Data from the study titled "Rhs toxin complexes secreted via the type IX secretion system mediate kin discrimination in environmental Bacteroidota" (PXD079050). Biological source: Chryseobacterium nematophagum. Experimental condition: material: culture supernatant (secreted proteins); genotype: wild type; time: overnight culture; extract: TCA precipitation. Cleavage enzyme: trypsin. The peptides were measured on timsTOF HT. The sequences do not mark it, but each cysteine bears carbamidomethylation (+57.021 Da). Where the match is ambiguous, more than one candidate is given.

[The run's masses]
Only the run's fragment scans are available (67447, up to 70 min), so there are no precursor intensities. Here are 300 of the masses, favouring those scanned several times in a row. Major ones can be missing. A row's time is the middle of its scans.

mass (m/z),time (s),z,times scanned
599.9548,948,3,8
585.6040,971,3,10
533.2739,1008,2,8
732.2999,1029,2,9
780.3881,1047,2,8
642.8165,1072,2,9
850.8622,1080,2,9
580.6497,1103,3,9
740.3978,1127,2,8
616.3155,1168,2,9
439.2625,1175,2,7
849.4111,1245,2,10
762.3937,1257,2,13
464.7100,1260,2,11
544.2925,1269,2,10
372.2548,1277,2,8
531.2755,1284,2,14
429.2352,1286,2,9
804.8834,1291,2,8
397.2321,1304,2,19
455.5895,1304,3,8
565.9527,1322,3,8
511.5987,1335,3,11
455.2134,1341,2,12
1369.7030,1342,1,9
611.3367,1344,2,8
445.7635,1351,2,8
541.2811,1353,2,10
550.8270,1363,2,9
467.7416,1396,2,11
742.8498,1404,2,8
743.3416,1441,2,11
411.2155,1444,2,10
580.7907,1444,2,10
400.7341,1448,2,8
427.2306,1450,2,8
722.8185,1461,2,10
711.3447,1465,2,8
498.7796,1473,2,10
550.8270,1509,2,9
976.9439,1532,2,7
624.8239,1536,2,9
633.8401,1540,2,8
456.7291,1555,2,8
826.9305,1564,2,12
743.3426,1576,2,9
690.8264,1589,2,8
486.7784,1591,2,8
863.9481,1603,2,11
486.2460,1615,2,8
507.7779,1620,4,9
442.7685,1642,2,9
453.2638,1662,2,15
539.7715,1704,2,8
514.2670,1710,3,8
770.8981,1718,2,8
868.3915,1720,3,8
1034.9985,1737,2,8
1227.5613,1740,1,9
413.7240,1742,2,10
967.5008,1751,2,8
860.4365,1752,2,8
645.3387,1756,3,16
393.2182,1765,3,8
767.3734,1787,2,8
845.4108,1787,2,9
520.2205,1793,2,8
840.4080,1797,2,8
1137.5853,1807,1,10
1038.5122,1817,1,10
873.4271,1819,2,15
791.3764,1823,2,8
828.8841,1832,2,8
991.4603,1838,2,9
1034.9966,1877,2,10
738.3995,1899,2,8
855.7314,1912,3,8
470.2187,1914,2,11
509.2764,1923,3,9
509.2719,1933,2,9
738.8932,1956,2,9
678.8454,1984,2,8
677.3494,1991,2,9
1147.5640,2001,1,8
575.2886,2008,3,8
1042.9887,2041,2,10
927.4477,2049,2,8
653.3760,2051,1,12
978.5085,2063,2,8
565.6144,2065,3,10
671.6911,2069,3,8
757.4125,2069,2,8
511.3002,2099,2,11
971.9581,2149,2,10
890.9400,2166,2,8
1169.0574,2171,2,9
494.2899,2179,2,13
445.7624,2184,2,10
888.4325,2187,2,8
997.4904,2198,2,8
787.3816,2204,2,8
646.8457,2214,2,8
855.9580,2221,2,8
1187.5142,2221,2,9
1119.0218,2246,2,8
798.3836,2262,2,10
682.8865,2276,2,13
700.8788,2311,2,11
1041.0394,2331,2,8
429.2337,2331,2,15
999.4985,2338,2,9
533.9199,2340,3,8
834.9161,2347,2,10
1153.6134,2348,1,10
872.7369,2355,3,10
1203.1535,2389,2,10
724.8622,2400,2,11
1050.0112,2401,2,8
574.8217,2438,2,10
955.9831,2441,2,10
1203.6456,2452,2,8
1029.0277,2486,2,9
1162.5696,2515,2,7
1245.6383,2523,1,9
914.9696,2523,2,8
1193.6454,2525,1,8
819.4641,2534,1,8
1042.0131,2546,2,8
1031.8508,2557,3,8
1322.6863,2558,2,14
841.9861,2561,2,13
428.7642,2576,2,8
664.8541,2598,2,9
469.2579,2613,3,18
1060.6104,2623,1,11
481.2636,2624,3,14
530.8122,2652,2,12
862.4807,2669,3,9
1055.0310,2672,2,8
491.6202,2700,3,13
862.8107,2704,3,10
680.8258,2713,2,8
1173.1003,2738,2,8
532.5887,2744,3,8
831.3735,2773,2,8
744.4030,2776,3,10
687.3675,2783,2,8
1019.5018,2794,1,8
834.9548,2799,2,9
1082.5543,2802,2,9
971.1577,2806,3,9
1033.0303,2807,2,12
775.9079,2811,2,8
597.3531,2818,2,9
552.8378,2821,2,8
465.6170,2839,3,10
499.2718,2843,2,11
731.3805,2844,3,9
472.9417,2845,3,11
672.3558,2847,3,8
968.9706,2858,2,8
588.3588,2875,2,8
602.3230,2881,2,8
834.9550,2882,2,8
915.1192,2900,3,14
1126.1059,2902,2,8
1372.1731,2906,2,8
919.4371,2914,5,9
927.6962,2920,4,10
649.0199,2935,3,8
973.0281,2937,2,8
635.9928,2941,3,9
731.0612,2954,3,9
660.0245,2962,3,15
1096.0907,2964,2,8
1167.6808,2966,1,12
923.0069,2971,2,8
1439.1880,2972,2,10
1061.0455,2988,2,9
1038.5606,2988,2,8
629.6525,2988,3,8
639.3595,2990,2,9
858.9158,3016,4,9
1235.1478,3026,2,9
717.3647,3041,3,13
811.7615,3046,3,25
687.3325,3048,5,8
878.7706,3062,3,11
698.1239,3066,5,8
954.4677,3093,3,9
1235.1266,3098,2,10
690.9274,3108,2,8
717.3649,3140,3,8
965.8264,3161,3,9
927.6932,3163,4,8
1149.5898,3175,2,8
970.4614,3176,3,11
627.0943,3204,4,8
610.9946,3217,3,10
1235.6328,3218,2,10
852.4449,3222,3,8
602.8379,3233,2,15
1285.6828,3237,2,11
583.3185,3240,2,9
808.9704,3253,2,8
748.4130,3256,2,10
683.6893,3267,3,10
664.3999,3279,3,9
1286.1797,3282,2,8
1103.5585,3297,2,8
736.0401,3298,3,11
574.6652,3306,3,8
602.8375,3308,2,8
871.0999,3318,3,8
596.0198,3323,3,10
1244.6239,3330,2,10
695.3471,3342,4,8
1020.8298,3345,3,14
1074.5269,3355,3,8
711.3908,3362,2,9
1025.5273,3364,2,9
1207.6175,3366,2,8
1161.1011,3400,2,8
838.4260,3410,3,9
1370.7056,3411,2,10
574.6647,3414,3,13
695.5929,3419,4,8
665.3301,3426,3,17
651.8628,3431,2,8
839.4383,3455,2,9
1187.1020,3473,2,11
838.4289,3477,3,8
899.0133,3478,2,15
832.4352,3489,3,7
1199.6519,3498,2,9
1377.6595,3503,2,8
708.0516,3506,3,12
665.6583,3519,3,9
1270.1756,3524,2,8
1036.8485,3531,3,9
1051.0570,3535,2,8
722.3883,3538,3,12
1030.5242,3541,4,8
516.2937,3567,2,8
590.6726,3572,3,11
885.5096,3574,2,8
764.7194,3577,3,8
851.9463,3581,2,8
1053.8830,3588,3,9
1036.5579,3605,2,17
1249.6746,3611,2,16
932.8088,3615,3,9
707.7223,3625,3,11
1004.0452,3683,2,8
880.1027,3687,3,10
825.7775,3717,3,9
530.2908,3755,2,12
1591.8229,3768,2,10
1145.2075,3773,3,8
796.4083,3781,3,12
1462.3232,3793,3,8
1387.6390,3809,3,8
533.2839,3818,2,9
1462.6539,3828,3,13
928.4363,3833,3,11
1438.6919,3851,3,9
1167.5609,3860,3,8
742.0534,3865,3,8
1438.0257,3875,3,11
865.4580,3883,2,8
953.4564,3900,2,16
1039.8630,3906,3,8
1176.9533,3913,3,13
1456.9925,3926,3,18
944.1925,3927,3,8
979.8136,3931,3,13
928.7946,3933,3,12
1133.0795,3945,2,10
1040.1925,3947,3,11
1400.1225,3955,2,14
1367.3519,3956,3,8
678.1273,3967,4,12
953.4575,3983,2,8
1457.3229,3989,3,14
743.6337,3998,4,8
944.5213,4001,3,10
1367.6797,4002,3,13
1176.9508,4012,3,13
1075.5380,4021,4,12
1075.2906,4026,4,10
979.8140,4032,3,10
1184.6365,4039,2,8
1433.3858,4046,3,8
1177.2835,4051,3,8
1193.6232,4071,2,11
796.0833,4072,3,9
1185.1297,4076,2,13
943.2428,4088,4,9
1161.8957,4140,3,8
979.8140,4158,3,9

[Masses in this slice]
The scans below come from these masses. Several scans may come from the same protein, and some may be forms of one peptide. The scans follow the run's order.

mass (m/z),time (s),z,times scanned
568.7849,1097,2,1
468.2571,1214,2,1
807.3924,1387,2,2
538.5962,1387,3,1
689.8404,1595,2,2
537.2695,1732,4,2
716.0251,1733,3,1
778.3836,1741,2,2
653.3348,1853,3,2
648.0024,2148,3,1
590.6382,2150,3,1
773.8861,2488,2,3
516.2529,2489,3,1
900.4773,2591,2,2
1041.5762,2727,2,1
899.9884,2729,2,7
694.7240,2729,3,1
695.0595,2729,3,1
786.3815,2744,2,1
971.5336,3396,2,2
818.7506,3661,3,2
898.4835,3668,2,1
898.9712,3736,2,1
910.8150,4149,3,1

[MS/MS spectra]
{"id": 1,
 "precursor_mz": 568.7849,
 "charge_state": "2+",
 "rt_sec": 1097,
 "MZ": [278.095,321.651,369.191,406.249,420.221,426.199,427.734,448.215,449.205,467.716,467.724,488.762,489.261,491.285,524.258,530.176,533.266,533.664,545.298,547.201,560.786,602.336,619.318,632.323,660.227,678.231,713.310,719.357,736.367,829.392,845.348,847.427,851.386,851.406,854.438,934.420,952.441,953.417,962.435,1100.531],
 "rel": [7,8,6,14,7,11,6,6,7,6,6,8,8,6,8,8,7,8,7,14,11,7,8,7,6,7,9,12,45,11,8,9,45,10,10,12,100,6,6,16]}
Interpreted peaks:
| m/z | ion |
|---|---|
| 406.249 | y3 +MKK |
| 736.367 | y6 +SNE |
| 851.386 | y7 +D |
| 426.199 | y7(2+) |
| 952.441 | y8 +T |
| 533.266 | y9(2+) +L |
| 467.716 | y8-H2O(2+) |
| 524.258 | y9-H2O(2+) |
| 713.310 | b7-H2O |
First choice: ALTDSNEMKK (99%)

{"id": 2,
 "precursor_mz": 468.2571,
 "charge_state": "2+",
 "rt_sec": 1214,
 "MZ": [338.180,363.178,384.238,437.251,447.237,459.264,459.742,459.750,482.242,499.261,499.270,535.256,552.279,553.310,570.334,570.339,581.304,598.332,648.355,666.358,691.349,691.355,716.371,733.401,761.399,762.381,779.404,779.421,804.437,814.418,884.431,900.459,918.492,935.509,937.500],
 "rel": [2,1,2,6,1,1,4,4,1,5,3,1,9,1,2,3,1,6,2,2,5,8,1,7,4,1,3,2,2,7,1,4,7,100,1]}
Interpreted peaks:
| m/z | ion |
|---|---|
| 338.180 | y2 +YR |
| 437.251 | y3 +V |
| 552.279 | y4 +D |
| 384.238 | b3 +NIR |
| 499.261 | b4 +D |
| 598.332 | b5 +V |
| 761.399 | b6 +Y |
| 535.256 | y4-NH3 |
| 691.355 | y5-NH3 |
| 804.437 | y6-NH3 |
| 482.242 | b4-NH3 |
| 581.304 | b5-NH3 |
| 570.334 | a5 |
| 733.401 | a6 |
| 459.742 | precursor-NH3(2+) |
| 935.509 | precursor |
First choice: NIRDVYR (99%)

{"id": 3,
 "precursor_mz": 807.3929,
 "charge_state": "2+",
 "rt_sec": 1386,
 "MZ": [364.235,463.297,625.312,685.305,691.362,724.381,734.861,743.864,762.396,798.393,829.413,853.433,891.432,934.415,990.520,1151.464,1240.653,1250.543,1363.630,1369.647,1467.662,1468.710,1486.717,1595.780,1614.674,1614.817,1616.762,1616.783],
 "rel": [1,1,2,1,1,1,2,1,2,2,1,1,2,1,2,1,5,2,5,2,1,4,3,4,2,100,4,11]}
Interpreted peaks:
| m/z | ion |
|---|---|
| 934.415 | y8 |
| 1151.464 | y10 +CG |
| 1250.543 | y11 +V |
| 1363.630 | y12 +I |
| 364.235 | b3 +HII |
| 463.297 | b4 +V |
| 1467.662 | b13 |
| 798.393 | precursor-H2O(2+) |
First choice: HIIVCGHYNCGGVK (90%)

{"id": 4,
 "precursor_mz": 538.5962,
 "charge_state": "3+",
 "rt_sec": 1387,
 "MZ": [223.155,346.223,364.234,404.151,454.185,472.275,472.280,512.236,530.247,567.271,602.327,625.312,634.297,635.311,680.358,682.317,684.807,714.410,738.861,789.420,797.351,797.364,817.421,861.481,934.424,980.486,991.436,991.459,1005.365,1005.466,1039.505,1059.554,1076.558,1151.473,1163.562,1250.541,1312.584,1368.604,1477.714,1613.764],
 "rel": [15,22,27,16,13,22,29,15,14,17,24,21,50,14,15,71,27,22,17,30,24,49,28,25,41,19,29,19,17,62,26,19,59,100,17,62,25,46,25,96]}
Same neutral mass as scan 3, at another charge and at about the same time. Recurring here: scan 3's b3, y8, y10 and y11.
Interpreted peaks:
| m/z | ion |
|---|---|
| 634.297 | y6 |
| 797.364 | y7 +Y |
| 934.424 | y8 +H |
| 991.436 | y9 +G |
| 1151.473 | y10 +C |
| 1250.541 | y11 +V |
| 682.317 | y12(2+) +I |
| 738.861 | y13(2+) +I |
| 364.234 | b3 +HII |
| 680.358 | b6 +VCG |
| 817.421 | b7 +H |
| 980.486 | b8 +Y |
| 1368.604 | b12 |
| 684.807 | b12(2+) |
| 346.223 | b3-H2O |
| 223.155 | a2 |
| 789.420 | a7 |
| 1613.764 | precursor |
| 454.185 | int(VCGH) |
First choice: HIIVCGHYNCGGVK (99%)

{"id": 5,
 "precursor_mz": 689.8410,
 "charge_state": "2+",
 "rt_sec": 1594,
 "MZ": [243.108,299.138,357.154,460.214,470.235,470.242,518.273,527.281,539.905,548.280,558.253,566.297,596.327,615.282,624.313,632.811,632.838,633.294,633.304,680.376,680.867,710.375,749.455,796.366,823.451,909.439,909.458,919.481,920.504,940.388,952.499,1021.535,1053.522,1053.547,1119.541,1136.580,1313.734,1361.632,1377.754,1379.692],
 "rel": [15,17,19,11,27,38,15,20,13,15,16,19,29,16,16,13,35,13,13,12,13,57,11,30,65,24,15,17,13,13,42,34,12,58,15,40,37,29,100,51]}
Interpreted peaks:
| m/z | ion |
|---|---|
| 633.304 | y5 |
| 796.366 | y6 +Y |
| 1136.580 | y9 +NLI |
| 632.811 | y10(2+) +Q |
| 243.108 | b2 +NQ |
| 357.154 | b3 +N |
| 470.235 | b4 +L |
| 909.439 | b7 +IYY |
| 615.282 | y5-H2O |
| 1119.541 | y9-NH3 |
| 624.313 | y10-NH3(2+) |
| 566.297 | b5-NH3 |
First choice: NQNLIYYHEGK (99%)
Apparently also in the isolation window: YYTELNANVHR (2+), giving y5 596.327, y6 710.375, y7 823.451, y8 952.499, y9 1053.547

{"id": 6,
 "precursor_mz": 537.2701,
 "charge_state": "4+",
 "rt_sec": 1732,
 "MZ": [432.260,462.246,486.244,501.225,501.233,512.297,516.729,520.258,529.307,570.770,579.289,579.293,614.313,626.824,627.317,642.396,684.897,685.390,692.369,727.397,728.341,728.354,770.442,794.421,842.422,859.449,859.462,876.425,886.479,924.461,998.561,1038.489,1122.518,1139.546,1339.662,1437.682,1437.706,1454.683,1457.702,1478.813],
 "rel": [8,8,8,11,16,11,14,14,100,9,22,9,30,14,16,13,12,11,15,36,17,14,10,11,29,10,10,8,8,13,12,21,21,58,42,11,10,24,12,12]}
Interpreted peaks:
| m/z | ion |
|---|---|
| 794.421 | y6 |
| 462.246 | y7(2+) +E |
| 1038.489 | y8 +D |
| 1139.546 | y9 +T |
| 626.824 | y10(2+) +I |
| 1339.662 | y11 +S |
| 1454.683 | y12 +D |
| 579.289 | b5 |
| 692.369 | b6 +L |
| 1122.518 | y9-NH3 |
| 1437.682 | y12-NH3 |
| 876.425 | b8-H2O |
First choice: LHQAELDSITDEGKRYDR (90%)

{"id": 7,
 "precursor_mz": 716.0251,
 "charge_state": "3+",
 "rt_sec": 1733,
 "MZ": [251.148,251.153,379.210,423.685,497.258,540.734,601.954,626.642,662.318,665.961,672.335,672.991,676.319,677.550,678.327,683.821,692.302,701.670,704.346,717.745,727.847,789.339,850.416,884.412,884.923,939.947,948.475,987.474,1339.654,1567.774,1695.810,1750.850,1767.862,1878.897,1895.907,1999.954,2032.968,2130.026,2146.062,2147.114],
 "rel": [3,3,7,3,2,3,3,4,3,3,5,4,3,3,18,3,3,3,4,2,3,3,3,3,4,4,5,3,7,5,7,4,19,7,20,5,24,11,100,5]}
Interpreted peaks:
| m/z | ion |
|---|---|
| 1339.654 | y11 |
| 727.847 | y12(2+) +D |
| 1567.774 | y13 +L |
| 1767.862 | y15 +AE |
| 884.412 | y15(2+) |
| 1895.907 | y16 +Q |
| 948.475 | y16(2+) |
| 2032.968 | y17 +H |
| 678.327 | y17(3+) |
| 251.148 | b2 +LH |
| 379.210 | b3 +Q |
| 1750.850 | y15-NH3 |
| 1878.897 | y16-NH3 |
| 939.947 | y16-NH3(2+) |
| 2146.062 | precursor |
First choice: LHQAELDSITDEGKRYDR (90%)

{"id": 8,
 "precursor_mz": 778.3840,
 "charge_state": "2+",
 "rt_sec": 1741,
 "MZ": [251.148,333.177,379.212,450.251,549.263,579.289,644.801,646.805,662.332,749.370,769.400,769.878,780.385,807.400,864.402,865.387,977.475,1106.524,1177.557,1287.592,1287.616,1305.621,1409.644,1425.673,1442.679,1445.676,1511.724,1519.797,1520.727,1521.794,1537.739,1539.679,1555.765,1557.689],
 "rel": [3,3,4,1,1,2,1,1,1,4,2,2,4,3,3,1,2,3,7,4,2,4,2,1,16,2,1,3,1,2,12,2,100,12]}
Relative to scan 6, this peptide measures about 590.30 Da lighter. Shared peaks include scan 6's b5. Moved by the same mass: that scan's y11 to 749.370 (y7 here), y12 to 864.402 (y8 here).
Interpreted peaks:
| m/z | ion |
|---|---|
| 333.177 | y3 +EGK |
| 662.332 | y6 +ITD |
| 749.370 | y7 +S |
| 864.402 | y8 +D |
| 977.475 | y9 +L |
| 1106.524 | y10 +E |
| 1177.557 | y11 +A |
| 1305.621 | y12 +Q |
| 1442.679 | y13 +H |
| 251.148 | b2 +LH |
| 379.212 | b3 +Q |
| 450.251 | b4 +A |
| 579.289 | b5 +E |
| 807.400 | b7 +LD |
| 1409.644 | b13 |
| 1287.616 | y12-H2O |
| 644.801 | y12-NH3(2+) |
| 1425.673 | y13-NH3 |
| 769.878 | precursor-NH3(2+) |
| 1555.765 | precursor |
First choice: LHQAELDSITDEGK (99%)

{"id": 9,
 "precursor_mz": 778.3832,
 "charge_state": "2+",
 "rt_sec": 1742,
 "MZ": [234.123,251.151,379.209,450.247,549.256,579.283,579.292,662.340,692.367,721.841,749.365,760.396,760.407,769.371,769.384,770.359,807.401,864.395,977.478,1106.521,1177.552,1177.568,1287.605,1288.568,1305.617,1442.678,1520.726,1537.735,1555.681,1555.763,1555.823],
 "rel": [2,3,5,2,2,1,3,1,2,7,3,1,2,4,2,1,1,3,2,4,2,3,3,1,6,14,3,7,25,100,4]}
Same precursor as scan 8 and at about the same time. Recurring here: that scan's y6, y7, y8, y9, y10, y11, y12 and y13.
Interpreted peaks:
| m/z | ion |
|---|---|
| 549.256 | y5 |
| 662.340 | y6 +I |
| 749.365 | y7 +S |
| 864.395 | y8 +D |
| 977.478 | y9 +L |
| 1106.521 | y10 +E |
| 1177.552 | y11 +A |
| 1305.617 | y12 +Q |
| 1442.678 | y13 +H |
| 721.841 | y13(2+) |
| 251.151 | b2 +LH |
| 379.209 | b3 +Q |
| 450.247 | b4 +A |
| 579.292 | b5 +E |
| 692.367 | b6 +L |
| 807.401 | b7 +D |
| 1287.605 | y12-H2O |
| 769.384 | precursor-H2O(2+) |
| 1555.763 | precursor |
First choice: LHQAELDSITDEGK (99%)

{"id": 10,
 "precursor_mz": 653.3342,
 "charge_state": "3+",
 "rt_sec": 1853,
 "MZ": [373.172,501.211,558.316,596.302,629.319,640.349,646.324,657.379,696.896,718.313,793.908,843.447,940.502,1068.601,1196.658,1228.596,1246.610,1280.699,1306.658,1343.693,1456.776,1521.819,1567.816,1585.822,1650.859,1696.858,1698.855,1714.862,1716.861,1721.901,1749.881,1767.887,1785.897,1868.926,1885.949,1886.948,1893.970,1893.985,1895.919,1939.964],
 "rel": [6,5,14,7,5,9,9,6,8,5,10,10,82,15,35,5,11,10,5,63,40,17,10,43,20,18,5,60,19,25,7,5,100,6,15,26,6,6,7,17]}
Interpreted peaks:
| m/z | ion |
|---|---|
| 558.316 | y4 |
| 657.379 | y5 +V |
| 843.447 | y7 +GE |
| 940.502 | y8 +P |
| 1068.601 | y9 +K |
| 1196.658 | y11 +GA |
| 1343.693 | y12 +M[+15.9949] |
| 1456.776 | y13 +L |
| 1585.822 | y14 +E |
| 1714.862 | y15 +E |
| 1785.897 | y16 +A |
| 1886.948 | y17 +T |
| 373.172 | b4 |
| 1521.819 | y14-CH4SO |
| 1567.816 | y14-H2O |
| 1650.859 | y15-CH4SO |
| 1696.858 | y15-H2O |
| 1721.901 | y16-CH4SO |
| 1767.887 | y16-H2O |
| 1868.926 | y17-H2O |
First choice: ATAEELM[+15.9949]GAKPGEVFVHR (99%)

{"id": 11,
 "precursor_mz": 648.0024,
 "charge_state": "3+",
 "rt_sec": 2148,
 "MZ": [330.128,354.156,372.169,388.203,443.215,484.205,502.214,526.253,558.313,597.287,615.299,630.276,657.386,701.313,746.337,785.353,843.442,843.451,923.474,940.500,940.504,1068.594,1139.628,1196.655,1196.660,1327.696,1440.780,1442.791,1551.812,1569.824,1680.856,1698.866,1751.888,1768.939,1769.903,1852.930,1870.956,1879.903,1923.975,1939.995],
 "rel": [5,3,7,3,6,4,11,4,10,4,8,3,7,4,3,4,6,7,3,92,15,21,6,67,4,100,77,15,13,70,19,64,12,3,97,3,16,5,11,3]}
Relative to scan 10, the neutral mass is about 16.00 Da lighter. Recurring here: scan 10's y4, y5, y7, y8, y9 and y11. Shifted by that mass: that scan's y12 to 1327.696, y13 to 1440.780, y14 to 1569.824, y15 to 1698.866, y16 to 1769.903.
Interpreted peaks:
| m/z | ion |
|---|---|
| 558.313 | y4 |
| 657.386 | y5 +V |
| 843.451 | y7 +GE |
| 940.500 | y8 +P |
| 1068.594 | y9 +K |
| 1139.628 | y10 +A |
| 1196.655 | y11 +G |
| 1327.696 | y12 +M |
| 1440.780 | y13 +L |
| 1569.824 | y14 +E |
| 1698.866 | y15 +E |
| 1769.903 | y16 +A |
| 1870.956 | y17 +T |
| 502.214 | b5 |
| 615.299 | b6 +L |
| 746.337 | b7 +M |
| 923.474 | y8-NH3 |
| 1551.812 | y14-H2O |
| 1680.856 | y15-H2O |
| 1751.888 | y16-H2O |
| 1852.930 | y17-H2O |
| 484.205 | b5-H2O |
| 597.287 | b6-H2O |
| 785.353 | b8-H2O |
| 330.128 | int(AEE) |
| 388.203 | int(MGAK) |
| 443.215 | int(AEEL) |
First choice: ATAEELMGAKPGEVFVHR (99%)

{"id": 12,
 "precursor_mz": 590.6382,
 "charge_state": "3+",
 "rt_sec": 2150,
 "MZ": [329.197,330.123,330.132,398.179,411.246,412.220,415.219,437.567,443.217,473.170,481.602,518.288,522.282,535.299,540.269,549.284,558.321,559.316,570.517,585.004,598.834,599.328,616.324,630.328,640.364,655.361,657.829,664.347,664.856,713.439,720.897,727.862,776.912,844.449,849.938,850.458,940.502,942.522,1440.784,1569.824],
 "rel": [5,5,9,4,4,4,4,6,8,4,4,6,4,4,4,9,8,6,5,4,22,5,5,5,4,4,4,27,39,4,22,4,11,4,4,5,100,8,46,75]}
Relative to scan 11, the neutral mass is about 172.09 Da lighter. The peaks in common include scan 11's y4, y8, y13 and y14. Moved by the same mass: that scan's b6 to 443.217 (b4 here).
Interpreted peaks:
| m/z | ion |
|---|---|
| 411.246 | y3 +VHR |
| 558.321 | y4 +F |
| 329.197 | y5(2+) +V |
| 940.502 | y8 +PGE |
| 598.834 | y11(2+) +GAK |
| 664.347 | y12(2+) +M |
| 1440.784 | y13 +L |
| 720.897 | y13(2+) |
| 1569.824 | y14 +E |
| 849.938 | y15(2+) +E |
| 330.132 | b3 +AEE |
| 443.217 | b4 +L |
| 640.364 | y5-NH3 |
| 776.912 | y14-NH3(2+) |
| 415.219 | a4 |
| 412.220 | int(KPGE) |
First choice: AEELMGAKPGEVFVHR (99%)

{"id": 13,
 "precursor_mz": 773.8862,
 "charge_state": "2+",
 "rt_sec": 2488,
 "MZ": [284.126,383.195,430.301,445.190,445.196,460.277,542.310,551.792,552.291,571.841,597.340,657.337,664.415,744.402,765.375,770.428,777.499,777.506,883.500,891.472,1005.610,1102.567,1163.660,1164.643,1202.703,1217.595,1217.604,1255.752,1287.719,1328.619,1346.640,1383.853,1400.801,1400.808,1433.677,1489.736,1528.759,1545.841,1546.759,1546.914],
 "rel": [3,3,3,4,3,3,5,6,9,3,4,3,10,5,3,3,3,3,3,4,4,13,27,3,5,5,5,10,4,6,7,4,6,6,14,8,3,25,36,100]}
Interpreted peaks:
| m/z | ion |
|---|---|
| 460.277 | y4 |
| 597.340 | y5 +H |
| 744.402 | y6 +F |
| 891.472 | y7 +F |
| 1102.567 | y9 +PN |
| 551.792 | y9(2+) |
| 1217.595 | y10 +D |
| 1346.640 | y11 +E |
| 1433.677 | y12 +S |
| 445.196 | b4 |
| 1328.619 | y11-H2O |
| 765.375 | precursor-NH3(2+) |
| 1546.759 | precursor |
First choice: ISEDPNFFHELAK (99%)

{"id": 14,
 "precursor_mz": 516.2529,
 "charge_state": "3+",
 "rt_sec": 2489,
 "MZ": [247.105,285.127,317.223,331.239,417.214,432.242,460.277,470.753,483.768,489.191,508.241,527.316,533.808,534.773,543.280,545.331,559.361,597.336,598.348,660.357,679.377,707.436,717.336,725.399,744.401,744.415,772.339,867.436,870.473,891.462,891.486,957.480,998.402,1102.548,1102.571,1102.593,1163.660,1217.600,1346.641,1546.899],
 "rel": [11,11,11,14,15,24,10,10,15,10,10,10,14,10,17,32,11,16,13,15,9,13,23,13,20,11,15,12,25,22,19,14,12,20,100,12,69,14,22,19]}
The same neutral mass as scan 13, at another charge and at about the same time. Recurring here: that scan's y4, y5, y6, y7, y9, y10 and y11.
Interpreted peaks:
| m/z | ion |
|---|---|
| 331.239 | y3 +LAK |
| 460.277 | y4 +E |
| 597.336 | y5 +H |
| 744.401 | y6 +F |
| 891.462 | y7 +F |
| 1102.571 | y9 +PN |
| 1217.600 | y10 +D |
| 1346.641 | y11 +E |
| 717.336 | y12(2+) +S |
| 543.280 | y9-NH3(2+) |
| 772.339 | int(PNFFHE) |
First choice: ISEDPNFFHELAK (99%)

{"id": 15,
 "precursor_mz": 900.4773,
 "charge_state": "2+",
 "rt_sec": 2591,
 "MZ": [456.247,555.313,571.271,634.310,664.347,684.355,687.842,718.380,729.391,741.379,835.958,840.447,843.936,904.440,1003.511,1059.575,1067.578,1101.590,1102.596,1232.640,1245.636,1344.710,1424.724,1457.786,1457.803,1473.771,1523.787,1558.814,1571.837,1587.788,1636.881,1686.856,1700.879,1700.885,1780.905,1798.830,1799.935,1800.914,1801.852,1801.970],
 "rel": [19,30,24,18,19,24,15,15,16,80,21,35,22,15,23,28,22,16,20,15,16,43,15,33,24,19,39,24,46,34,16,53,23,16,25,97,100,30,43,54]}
Interpreted peaks: no ion series assigned
First choice: not identified

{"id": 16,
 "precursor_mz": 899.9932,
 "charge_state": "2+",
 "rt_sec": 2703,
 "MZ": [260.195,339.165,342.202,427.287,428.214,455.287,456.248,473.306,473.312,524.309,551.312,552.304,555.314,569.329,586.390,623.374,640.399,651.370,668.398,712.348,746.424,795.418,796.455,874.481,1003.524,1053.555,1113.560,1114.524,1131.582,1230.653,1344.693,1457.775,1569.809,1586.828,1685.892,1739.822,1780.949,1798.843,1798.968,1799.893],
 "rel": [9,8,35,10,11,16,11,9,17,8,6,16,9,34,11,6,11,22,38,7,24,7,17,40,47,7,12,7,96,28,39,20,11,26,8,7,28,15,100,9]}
Interpreted peaks:
| m/z | ion |
|---|---|
| 260.195 | y2 +IK |
| 473.306 | y4 +NV |
| 586.390 | y5 +I |
| 746.424 | y6 +C |
| 874.481 | y7 +Q |
| 1003.524 | y8 +E |
| 1131.582 | y9 +Q |
| 1230.653 | y10 +V |
| 1344.693 | y11 +N |
| 1457.775 | y12 +L |
| 1586.828 | y13 +E |
| 1685.892 | y14 +V |
| 342.202 | b3 +LVE |
| 455.287 | b4 +L |
| 569.329 | b5 +N |
| 668.398 | b6 +V |
| 796.455 | b7 +Q |
| 1053.555 | b9 +EQ |
| 1113.560 | y9-H2O |
| 1569.809 | y13-NH3 |
| 551.312 | b5-H2O |
| 552.304 | b5-NH3 |
| 651.370 | b6-NH3 |
| 640.399 | a6 |
| 1798.968 | precursor |
| 456.248 | int(VELN) |
First choice: LVELNVQEQCINVIK (99%)

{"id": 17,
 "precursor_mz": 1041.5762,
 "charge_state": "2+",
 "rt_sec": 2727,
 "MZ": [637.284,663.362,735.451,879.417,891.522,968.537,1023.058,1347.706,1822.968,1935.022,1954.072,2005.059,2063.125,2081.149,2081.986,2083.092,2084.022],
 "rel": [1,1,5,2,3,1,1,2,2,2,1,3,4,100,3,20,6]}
Interpreted peaks:
| m/z | ion |
|---|---|
| 735.451 | y6 |
| 891.522 | y15(2+) |
| 637.284 | b5 |
| 879.417 | b7 +EI |
| 1347.706 | b11 |
| 1822.968 | b15 |
| 968.537 | b16(2+) +L |
First choice: YHHQAEILEIIPQHILK (75%); YHHQAEIIEIIPQHILK (15%)
The sequence fits with Ile and with Leu.

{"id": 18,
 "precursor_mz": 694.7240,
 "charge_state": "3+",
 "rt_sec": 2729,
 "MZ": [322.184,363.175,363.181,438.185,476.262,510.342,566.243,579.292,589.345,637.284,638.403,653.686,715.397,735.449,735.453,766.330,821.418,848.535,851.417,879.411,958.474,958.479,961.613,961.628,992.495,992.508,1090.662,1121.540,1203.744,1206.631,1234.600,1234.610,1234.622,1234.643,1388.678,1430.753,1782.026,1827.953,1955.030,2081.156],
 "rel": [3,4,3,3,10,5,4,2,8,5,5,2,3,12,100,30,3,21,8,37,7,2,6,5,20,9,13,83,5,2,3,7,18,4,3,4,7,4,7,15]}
Interpreted peaks:
| m/z | ion |
|---|---|
| 510.342 | y4 |
| 638.403 | y5 +Q |
| 735.453 | y6 +P |
| 848.535 | y7 +I |
| 961.613 | y8 +I |
| 1090.662 | y9 +E |
| 1203.744 | y10 +L |
| 1782.026 | y15 |
| 438.185 | b3 +YHH |
| 566.243 | b4 +Q |
| 637.284 | b5 +A |
| 766.330 | b6 +E |
| 879.411 | b7 +I |
| 992.495 | b8 +L |
| 1121.540 | b9 +E |
| 1234.622 | b10 +I |
| 851.417 | a7 |
| 1206.631 | a10 |
| 363.175 | int(PQH) |
| 476.262 | int(IPQH) |
| 589.345 | int(PQHIL) |
First choice: YHHQAEILEIIPQHILK (80%); YHHQAEIIEIIPQHILK (15%)
The sequence fits with Ile and with Leu.

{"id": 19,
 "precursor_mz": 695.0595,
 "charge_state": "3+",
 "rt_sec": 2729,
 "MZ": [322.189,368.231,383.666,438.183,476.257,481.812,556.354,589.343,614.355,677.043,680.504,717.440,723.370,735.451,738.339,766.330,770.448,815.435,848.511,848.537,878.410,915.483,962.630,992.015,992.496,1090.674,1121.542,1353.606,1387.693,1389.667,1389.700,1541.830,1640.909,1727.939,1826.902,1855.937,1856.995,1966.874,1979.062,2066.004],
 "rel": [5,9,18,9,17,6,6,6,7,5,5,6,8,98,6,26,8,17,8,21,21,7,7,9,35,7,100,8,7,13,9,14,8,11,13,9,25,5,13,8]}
Interpreted peaks:
| m/z | ion |
|---|---|
| 735.451 | y6 |
| 368.231 | y6(2+) |
| 848.537 | y7 +I |
| 1090.674 | y9 +EI |
| 438.183 | b3 +YHH |
| 766.330 | b6 +QAE |
| 383.666 | b6(2+) |
| 992.496 | b8 +IL |
| 1121.542 | b9 +E |
| 589.343 | int(PQHIL) |
First choice: YHHQAEILEIIPQHILK with an M+1 precursor (45%); YHHQAEIIEIIPQHILK with an M+1 precursor (45%)
The sequence fits with Ile and with Leu.

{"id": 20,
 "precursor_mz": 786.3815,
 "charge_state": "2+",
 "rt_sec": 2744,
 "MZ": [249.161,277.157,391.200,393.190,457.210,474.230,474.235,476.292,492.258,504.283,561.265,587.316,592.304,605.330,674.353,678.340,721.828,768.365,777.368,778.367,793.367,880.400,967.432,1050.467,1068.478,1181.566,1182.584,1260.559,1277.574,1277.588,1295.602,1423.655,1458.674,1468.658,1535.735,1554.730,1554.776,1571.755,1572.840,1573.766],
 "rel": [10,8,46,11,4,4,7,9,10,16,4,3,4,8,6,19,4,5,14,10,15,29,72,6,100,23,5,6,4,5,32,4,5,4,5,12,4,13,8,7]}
Interpreted peaks:
| m/z | ion |
|---|---|
| 393.190 | y3 +MSR |
| 492.258 | y4 +V |
| 678.340 | y5 +W |
| 793.367 | y6 +D |
| 880.400 | y7 +S |
| 967.432 | y8 +S |
| 1068.478 | y9 +T |
| 1181.566 | y10 +L |
| 1295.602 | y11 +N |
| 1458.674 | y12 +Y |
| 277.157 | b2 +IY |
| 391.200 | b3 +N |
| 504.283 | b4 +L |
| 605.330 | b5 +T |
| 1050.467 | y9-H2O |
| 1277.588 | y11-H2O |
| 587.316 | b5-H2O |
| 674.353 | b6-H2O |
| 249.161 | a2 |
| 777.368 | precursor-H2O(2+) |
| 1571.755 | precursor |
First choice: IYNLTSSDWVMSR (99%)

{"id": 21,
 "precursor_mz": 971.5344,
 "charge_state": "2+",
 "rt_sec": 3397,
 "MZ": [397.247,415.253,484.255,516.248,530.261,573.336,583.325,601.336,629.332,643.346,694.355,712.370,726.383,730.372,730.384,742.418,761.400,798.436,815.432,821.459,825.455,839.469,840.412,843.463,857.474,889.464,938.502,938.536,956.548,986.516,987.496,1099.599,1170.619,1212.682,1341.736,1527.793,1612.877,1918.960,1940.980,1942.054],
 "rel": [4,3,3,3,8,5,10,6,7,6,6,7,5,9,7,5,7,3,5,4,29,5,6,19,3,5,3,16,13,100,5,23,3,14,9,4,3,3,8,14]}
Interpreted peaks:
| m/z | ion |
|---|---|
| 761.400 | y7 |
| 889.464 | y8 +Q |
| 986.516 | y9 +P |
| 1099.599 | y10 +L |
| 1212.682 | y11 +L |
| 1341.736 | y12 +E |
| 1527.793 | y13 +W |
| 415.253 | b4 |
| 601.336 | b5 +W |
| 730.372 | b6 +E |
| 843.463 | b7 +L |
| 956.548 | b8 +L |
| 397.247 | b4-H2O |
| 583.325 | b5-H2O |
| 712.370 | b6-H2O |
| 825.455 | b7-H2O |
| 938.536 | b8-H2O |
| 573.336 | a5 |
| 1942.054 | precursor |
| 516.248 | int(VTWE) |
| 530.261 | int(TWEL) |
First choice: TIVTWELLPQGDETLVK (90%)

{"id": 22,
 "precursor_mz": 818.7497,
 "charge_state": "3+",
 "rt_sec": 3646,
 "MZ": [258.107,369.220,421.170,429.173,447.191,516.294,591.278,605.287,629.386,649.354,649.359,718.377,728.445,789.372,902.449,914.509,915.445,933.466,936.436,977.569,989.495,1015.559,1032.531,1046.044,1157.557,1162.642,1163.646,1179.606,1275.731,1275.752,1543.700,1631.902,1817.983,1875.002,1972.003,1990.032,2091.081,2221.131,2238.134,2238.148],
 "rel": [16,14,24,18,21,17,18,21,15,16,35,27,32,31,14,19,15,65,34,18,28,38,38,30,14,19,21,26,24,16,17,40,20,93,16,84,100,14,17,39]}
Interpreted peaks:
| m/z | ion |
|---|---|
| 649.354 | y5 |
| 977.569 | y8 +SLK |
| 1162.642 | y10 +GQ |
| 1275.731 | y11 +L |
| 1631.902 | y14 +NEI |
| 1817.983 | y15 +W |
| 1875.002 | y16 +G |
| 1990.032 | y17 +D |
| 2091.081 | y18 +T |
| 1046.044 | y18(2+) |
| 2238.148 | y19 +F |
| 2221.131 | y19-NH3 |
| 447.191 | b4-H2O |
| 1163.646 | y10 M+1 |
First choice: ESFTDGWNEILGQSLKPYLEK (99%)
Apparently also in the isolation window: DAAYVAAQNGTIVFVNTLDGSAAGK (3+), giving b3 258.107, b4 421.170, b6 591.278, y7 605.287, y8 718.377, y10 933.466, y11 1032.531, y12 1179.606

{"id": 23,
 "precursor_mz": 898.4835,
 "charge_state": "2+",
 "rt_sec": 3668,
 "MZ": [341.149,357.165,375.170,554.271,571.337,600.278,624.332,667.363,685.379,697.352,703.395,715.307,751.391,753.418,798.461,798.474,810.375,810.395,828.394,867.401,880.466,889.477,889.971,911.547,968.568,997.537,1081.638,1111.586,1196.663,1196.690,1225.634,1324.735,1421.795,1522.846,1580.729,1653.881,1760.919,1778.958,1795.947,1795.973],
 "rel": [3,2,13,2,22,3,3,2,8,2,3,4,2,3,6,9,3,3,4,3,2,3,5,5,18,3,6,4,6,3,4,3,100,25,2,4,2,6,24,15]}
Interpreted peaks:
| m/z | ion |
|---|---|
| 571.337 | y4 |
| 685.379 | y5 +N |
| 798.461 | y6 +L |
| 911.547 | y7 +L |
| 968.568 | y8 +G |
| 1081.638 | y9 +L |
| 1196.690 | y10 +D |
| 1324.735 | y11 +Q |
| 1421.795 | y12 +P |
| 1522.846 | y13 +T |
| 1653.881 | y14 +M |
| 375.170 | b4 |
| 600.278 | b6 +PQ |
| 715.307 | b7 +D |
| 828.394 | b8 +L |
| 1111.586 | b11 +GLL |
| 1225.634 | b12 +N |
| 753.418 | y13-NH3(2+) |
| 357.165 | b4-H2O |
| 810.375 | b8-H2O |
| 867.401 | b9-H2O |
| 889.477 | precursor-H2O(2+) |
| 889.971 | precursor-NH3(2+) |
| 1795.947 | precursor |
| 341.149 | int(PQD) |
| 624.332 | int(PQDLGL) |
First choice: AAMTPQDLGLLNPWLR (99%)

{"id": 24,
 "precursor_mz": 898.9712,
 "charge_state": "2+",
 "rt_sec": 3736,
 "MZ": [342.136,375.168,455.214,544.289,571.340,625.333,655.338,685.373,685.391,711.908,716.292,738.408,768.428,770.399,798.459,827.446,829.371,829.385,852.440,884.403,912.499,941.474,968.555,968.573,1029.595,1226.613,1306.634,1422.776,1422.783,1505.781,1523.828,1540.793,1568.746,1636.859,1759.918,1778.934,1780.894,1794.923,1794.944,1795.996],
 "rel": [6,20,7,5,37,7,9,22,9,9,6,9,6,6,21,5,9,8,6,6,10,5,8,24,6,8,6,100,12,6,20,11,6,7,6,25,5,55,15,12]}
Relative to scan 23, this peptide measures about 0.98 Da heavier. The peaks in common include that scan's b4, y4, y5, y6 and y8. Shifted by that mass: that scan's b7 to 716.292, b8 to 829.371, b12 to 1226.613, y12 to 1422.776, y13 to 1523.828.
Interpreted peaks:
| m/z | ion |
|---|---|
| 571.340 | y4 |
| 685.373 | y5 +N |
| 798.459 | y6 +L |
| 968.573 | y8 +GL |
| 1422.776 | y12 |
| 1523.828 | y13 +T |
| 375.168 | b4 |
| 716.292 | b7 +PQ[+0.9840]D |
| 829.371 | b8 +L |
| 1226.613 | b12 |
| 1636.859 | y14-H2O |
| 1306.634 | b13-NH3 |
| 455.214 | int(PQ[+0.9840]DL) |
First choice: AAMTPQ[+0.9840]DLGLLNPWLR (85%)

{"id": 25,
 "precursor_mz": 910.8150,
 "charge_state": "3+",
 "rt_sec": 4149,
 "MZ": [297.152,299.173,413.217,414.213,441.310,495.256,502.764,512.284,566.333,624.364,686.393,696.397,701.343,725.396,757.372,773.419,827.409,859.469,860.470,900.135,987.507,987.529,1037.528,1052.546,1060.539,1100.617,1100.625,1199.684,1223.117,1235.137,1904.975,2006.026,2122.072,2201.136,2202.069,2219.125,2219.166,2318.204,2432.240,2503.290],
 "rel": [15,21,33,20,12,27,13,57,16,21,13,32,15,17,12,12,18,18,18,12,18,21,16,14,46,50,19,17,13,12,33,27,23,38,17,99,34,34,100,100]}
Interpreted peaks:
| m/z | ion |
|---|---|
| 696.397 | y6 |
| 859.469 | y7 +Y |
| 987.529 | y8 +Q |
| 1100.617 | y9 +I |
| 1199.684 | y10 +V |
| 686.393 | y12(2+) +TA |
| 773.419 | y14(2+) +SS |
| 1904.975 | y17 +LDM |
| 2006.026 | y18 +T |
| 1060.539 | y19(2+) +N |
| 2219.125 | y20 +V |
| 2318.204 | y21 +V |
| 2432.240 | y22 +N |
| 2503.290 | y23 +A |
| 299.173 | b3 +NIA |
| 413.217 | b4 +N |
| 512.284 | b5 +V |
| 725.396 | b7 +VN |
| 2201.136 | y20-H2O |
| 495.256 | b5-NH3 |
| 1037.528 | b10-NH3 |
| 860.470 | y7 M+1 |
First choice: NIANVVNTLDMSSTAVIQYAVEHLK (99%)

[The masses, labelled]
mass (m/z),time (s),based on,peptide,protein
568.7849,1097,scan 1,ALTDSNEMKK,SRPBCC domain-containing protein (A0A3M7LAE9)
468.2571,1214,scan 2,NIRDVYR,Carbonic anhydrase (A0A3M7LFR2)
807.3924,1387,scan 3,HIIVCGHYNCGGVK,Carbonic anhydrase (A0A3M7LFR2)
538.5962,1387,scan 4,HIIVCGHYNCGGVK,Carbonic anhydrase (A0A3M7LFR2)
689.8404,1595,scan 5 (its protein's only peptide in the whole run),NQNLIYYHEGK,Thiol:disulfide interchange protein (A0A3M7L8E8) (rests on one peptide)
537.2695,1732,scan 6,LHQAELDSITDEGKRYDR,Carbonic anhydrase (A0A3M7LFR2)
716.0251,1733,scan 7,LHQAELDSITDEGKRYDR,Carbonic anhydrase (A0A3M7LFR2)
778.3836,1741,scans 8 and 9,LHQAELDSITDEGK,Carbonic anhydrase (A0A3M7LFR2)
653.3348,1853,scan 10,ATAEELM[+15.9949]GAKPGEVFVHR,Carbonic anhydrase (A0A3M7LFR2)
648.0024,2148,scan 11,ATAEELMGAKPGEVFVHR,Carbonic anhydrase (A0A3M7LFR2)
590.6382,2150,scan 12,AEELMGAKPGEVFVHR,Carbonic anhydrase (A0A3M7LFR2)
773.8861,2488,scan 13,ISEDPNFFHELAK,Carbonic anhydrase (A0A3M7LFR2)
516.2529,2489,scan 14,ISEDPNFFHELAK,Carbonic anhydrase (A0A3M7LFR2)
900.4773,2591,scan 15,unassigned,-
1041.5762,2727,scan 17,YHHQAEILEIIPQHILK (I or L uncertain),SRPBCC domain-containing protein (A0A3M7LAE9)
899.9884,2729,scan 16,LVELNVQEQCINVIK,Carbonic anhydrase (A0A3M7LFR2)
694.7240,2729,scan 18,YHHQAEILEIIPQHILK (I or L uncertain),SRPBCC domain-containing protein (A0A3M7LAE9)
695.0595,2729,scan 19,YHHQAEILEIIPQHILK with an M+1 precursor (I or L uncertain),SRPBCC domain-containing protein (A0A3M7LAE9)
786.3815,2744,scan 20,IYNLTSSDWVMSR,Carbonic anhydrase (A0A3M7LFR2)
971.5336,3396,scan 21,TIVTWELLPQGDETLVK,SRPBCC domain-containing protein (A0A3M7LAE9)
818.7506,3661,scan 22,ESFTDGWNEILGQSLKPYLEK,SRPBCC domain-containing protein (A0A3M7LAE9)
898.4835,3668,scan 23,AAMTPQDLGLLNPWLR,Carbonic anhydrase (A0A3M7LFR2)
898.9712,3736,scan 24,AAMTPQ[+0.9840]DLGLLNPWLR,Carbonic anhydrase (A0A3M7LFR2)
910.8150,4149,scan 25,NIANVVNTLDMSSTAVIQYAVEHLK,Carbonic anhydrase (A0A3M7LFR2)

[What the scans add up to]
- Scans 1, 17, 18, 19, 21 and 22: 4 peptides of SRPBCC domain-containing protein (D1632_08890, A0A3M7LAE9). These scans cover residues 20-29, 56-72, 85-101 and 120-140 of its 140 residues.
- Scans 2, 3, 4, 6, 7, 8, 9, 10, 11, 12, 13, 14, 16, 20, 23, 24 and 25: 11 peptides of Carbonic anhydrase (D1631_01990, A0A3M7LFR2). These scans cover residues 20-32, 48-90, 93-162 and 207-219 of its 222 residues.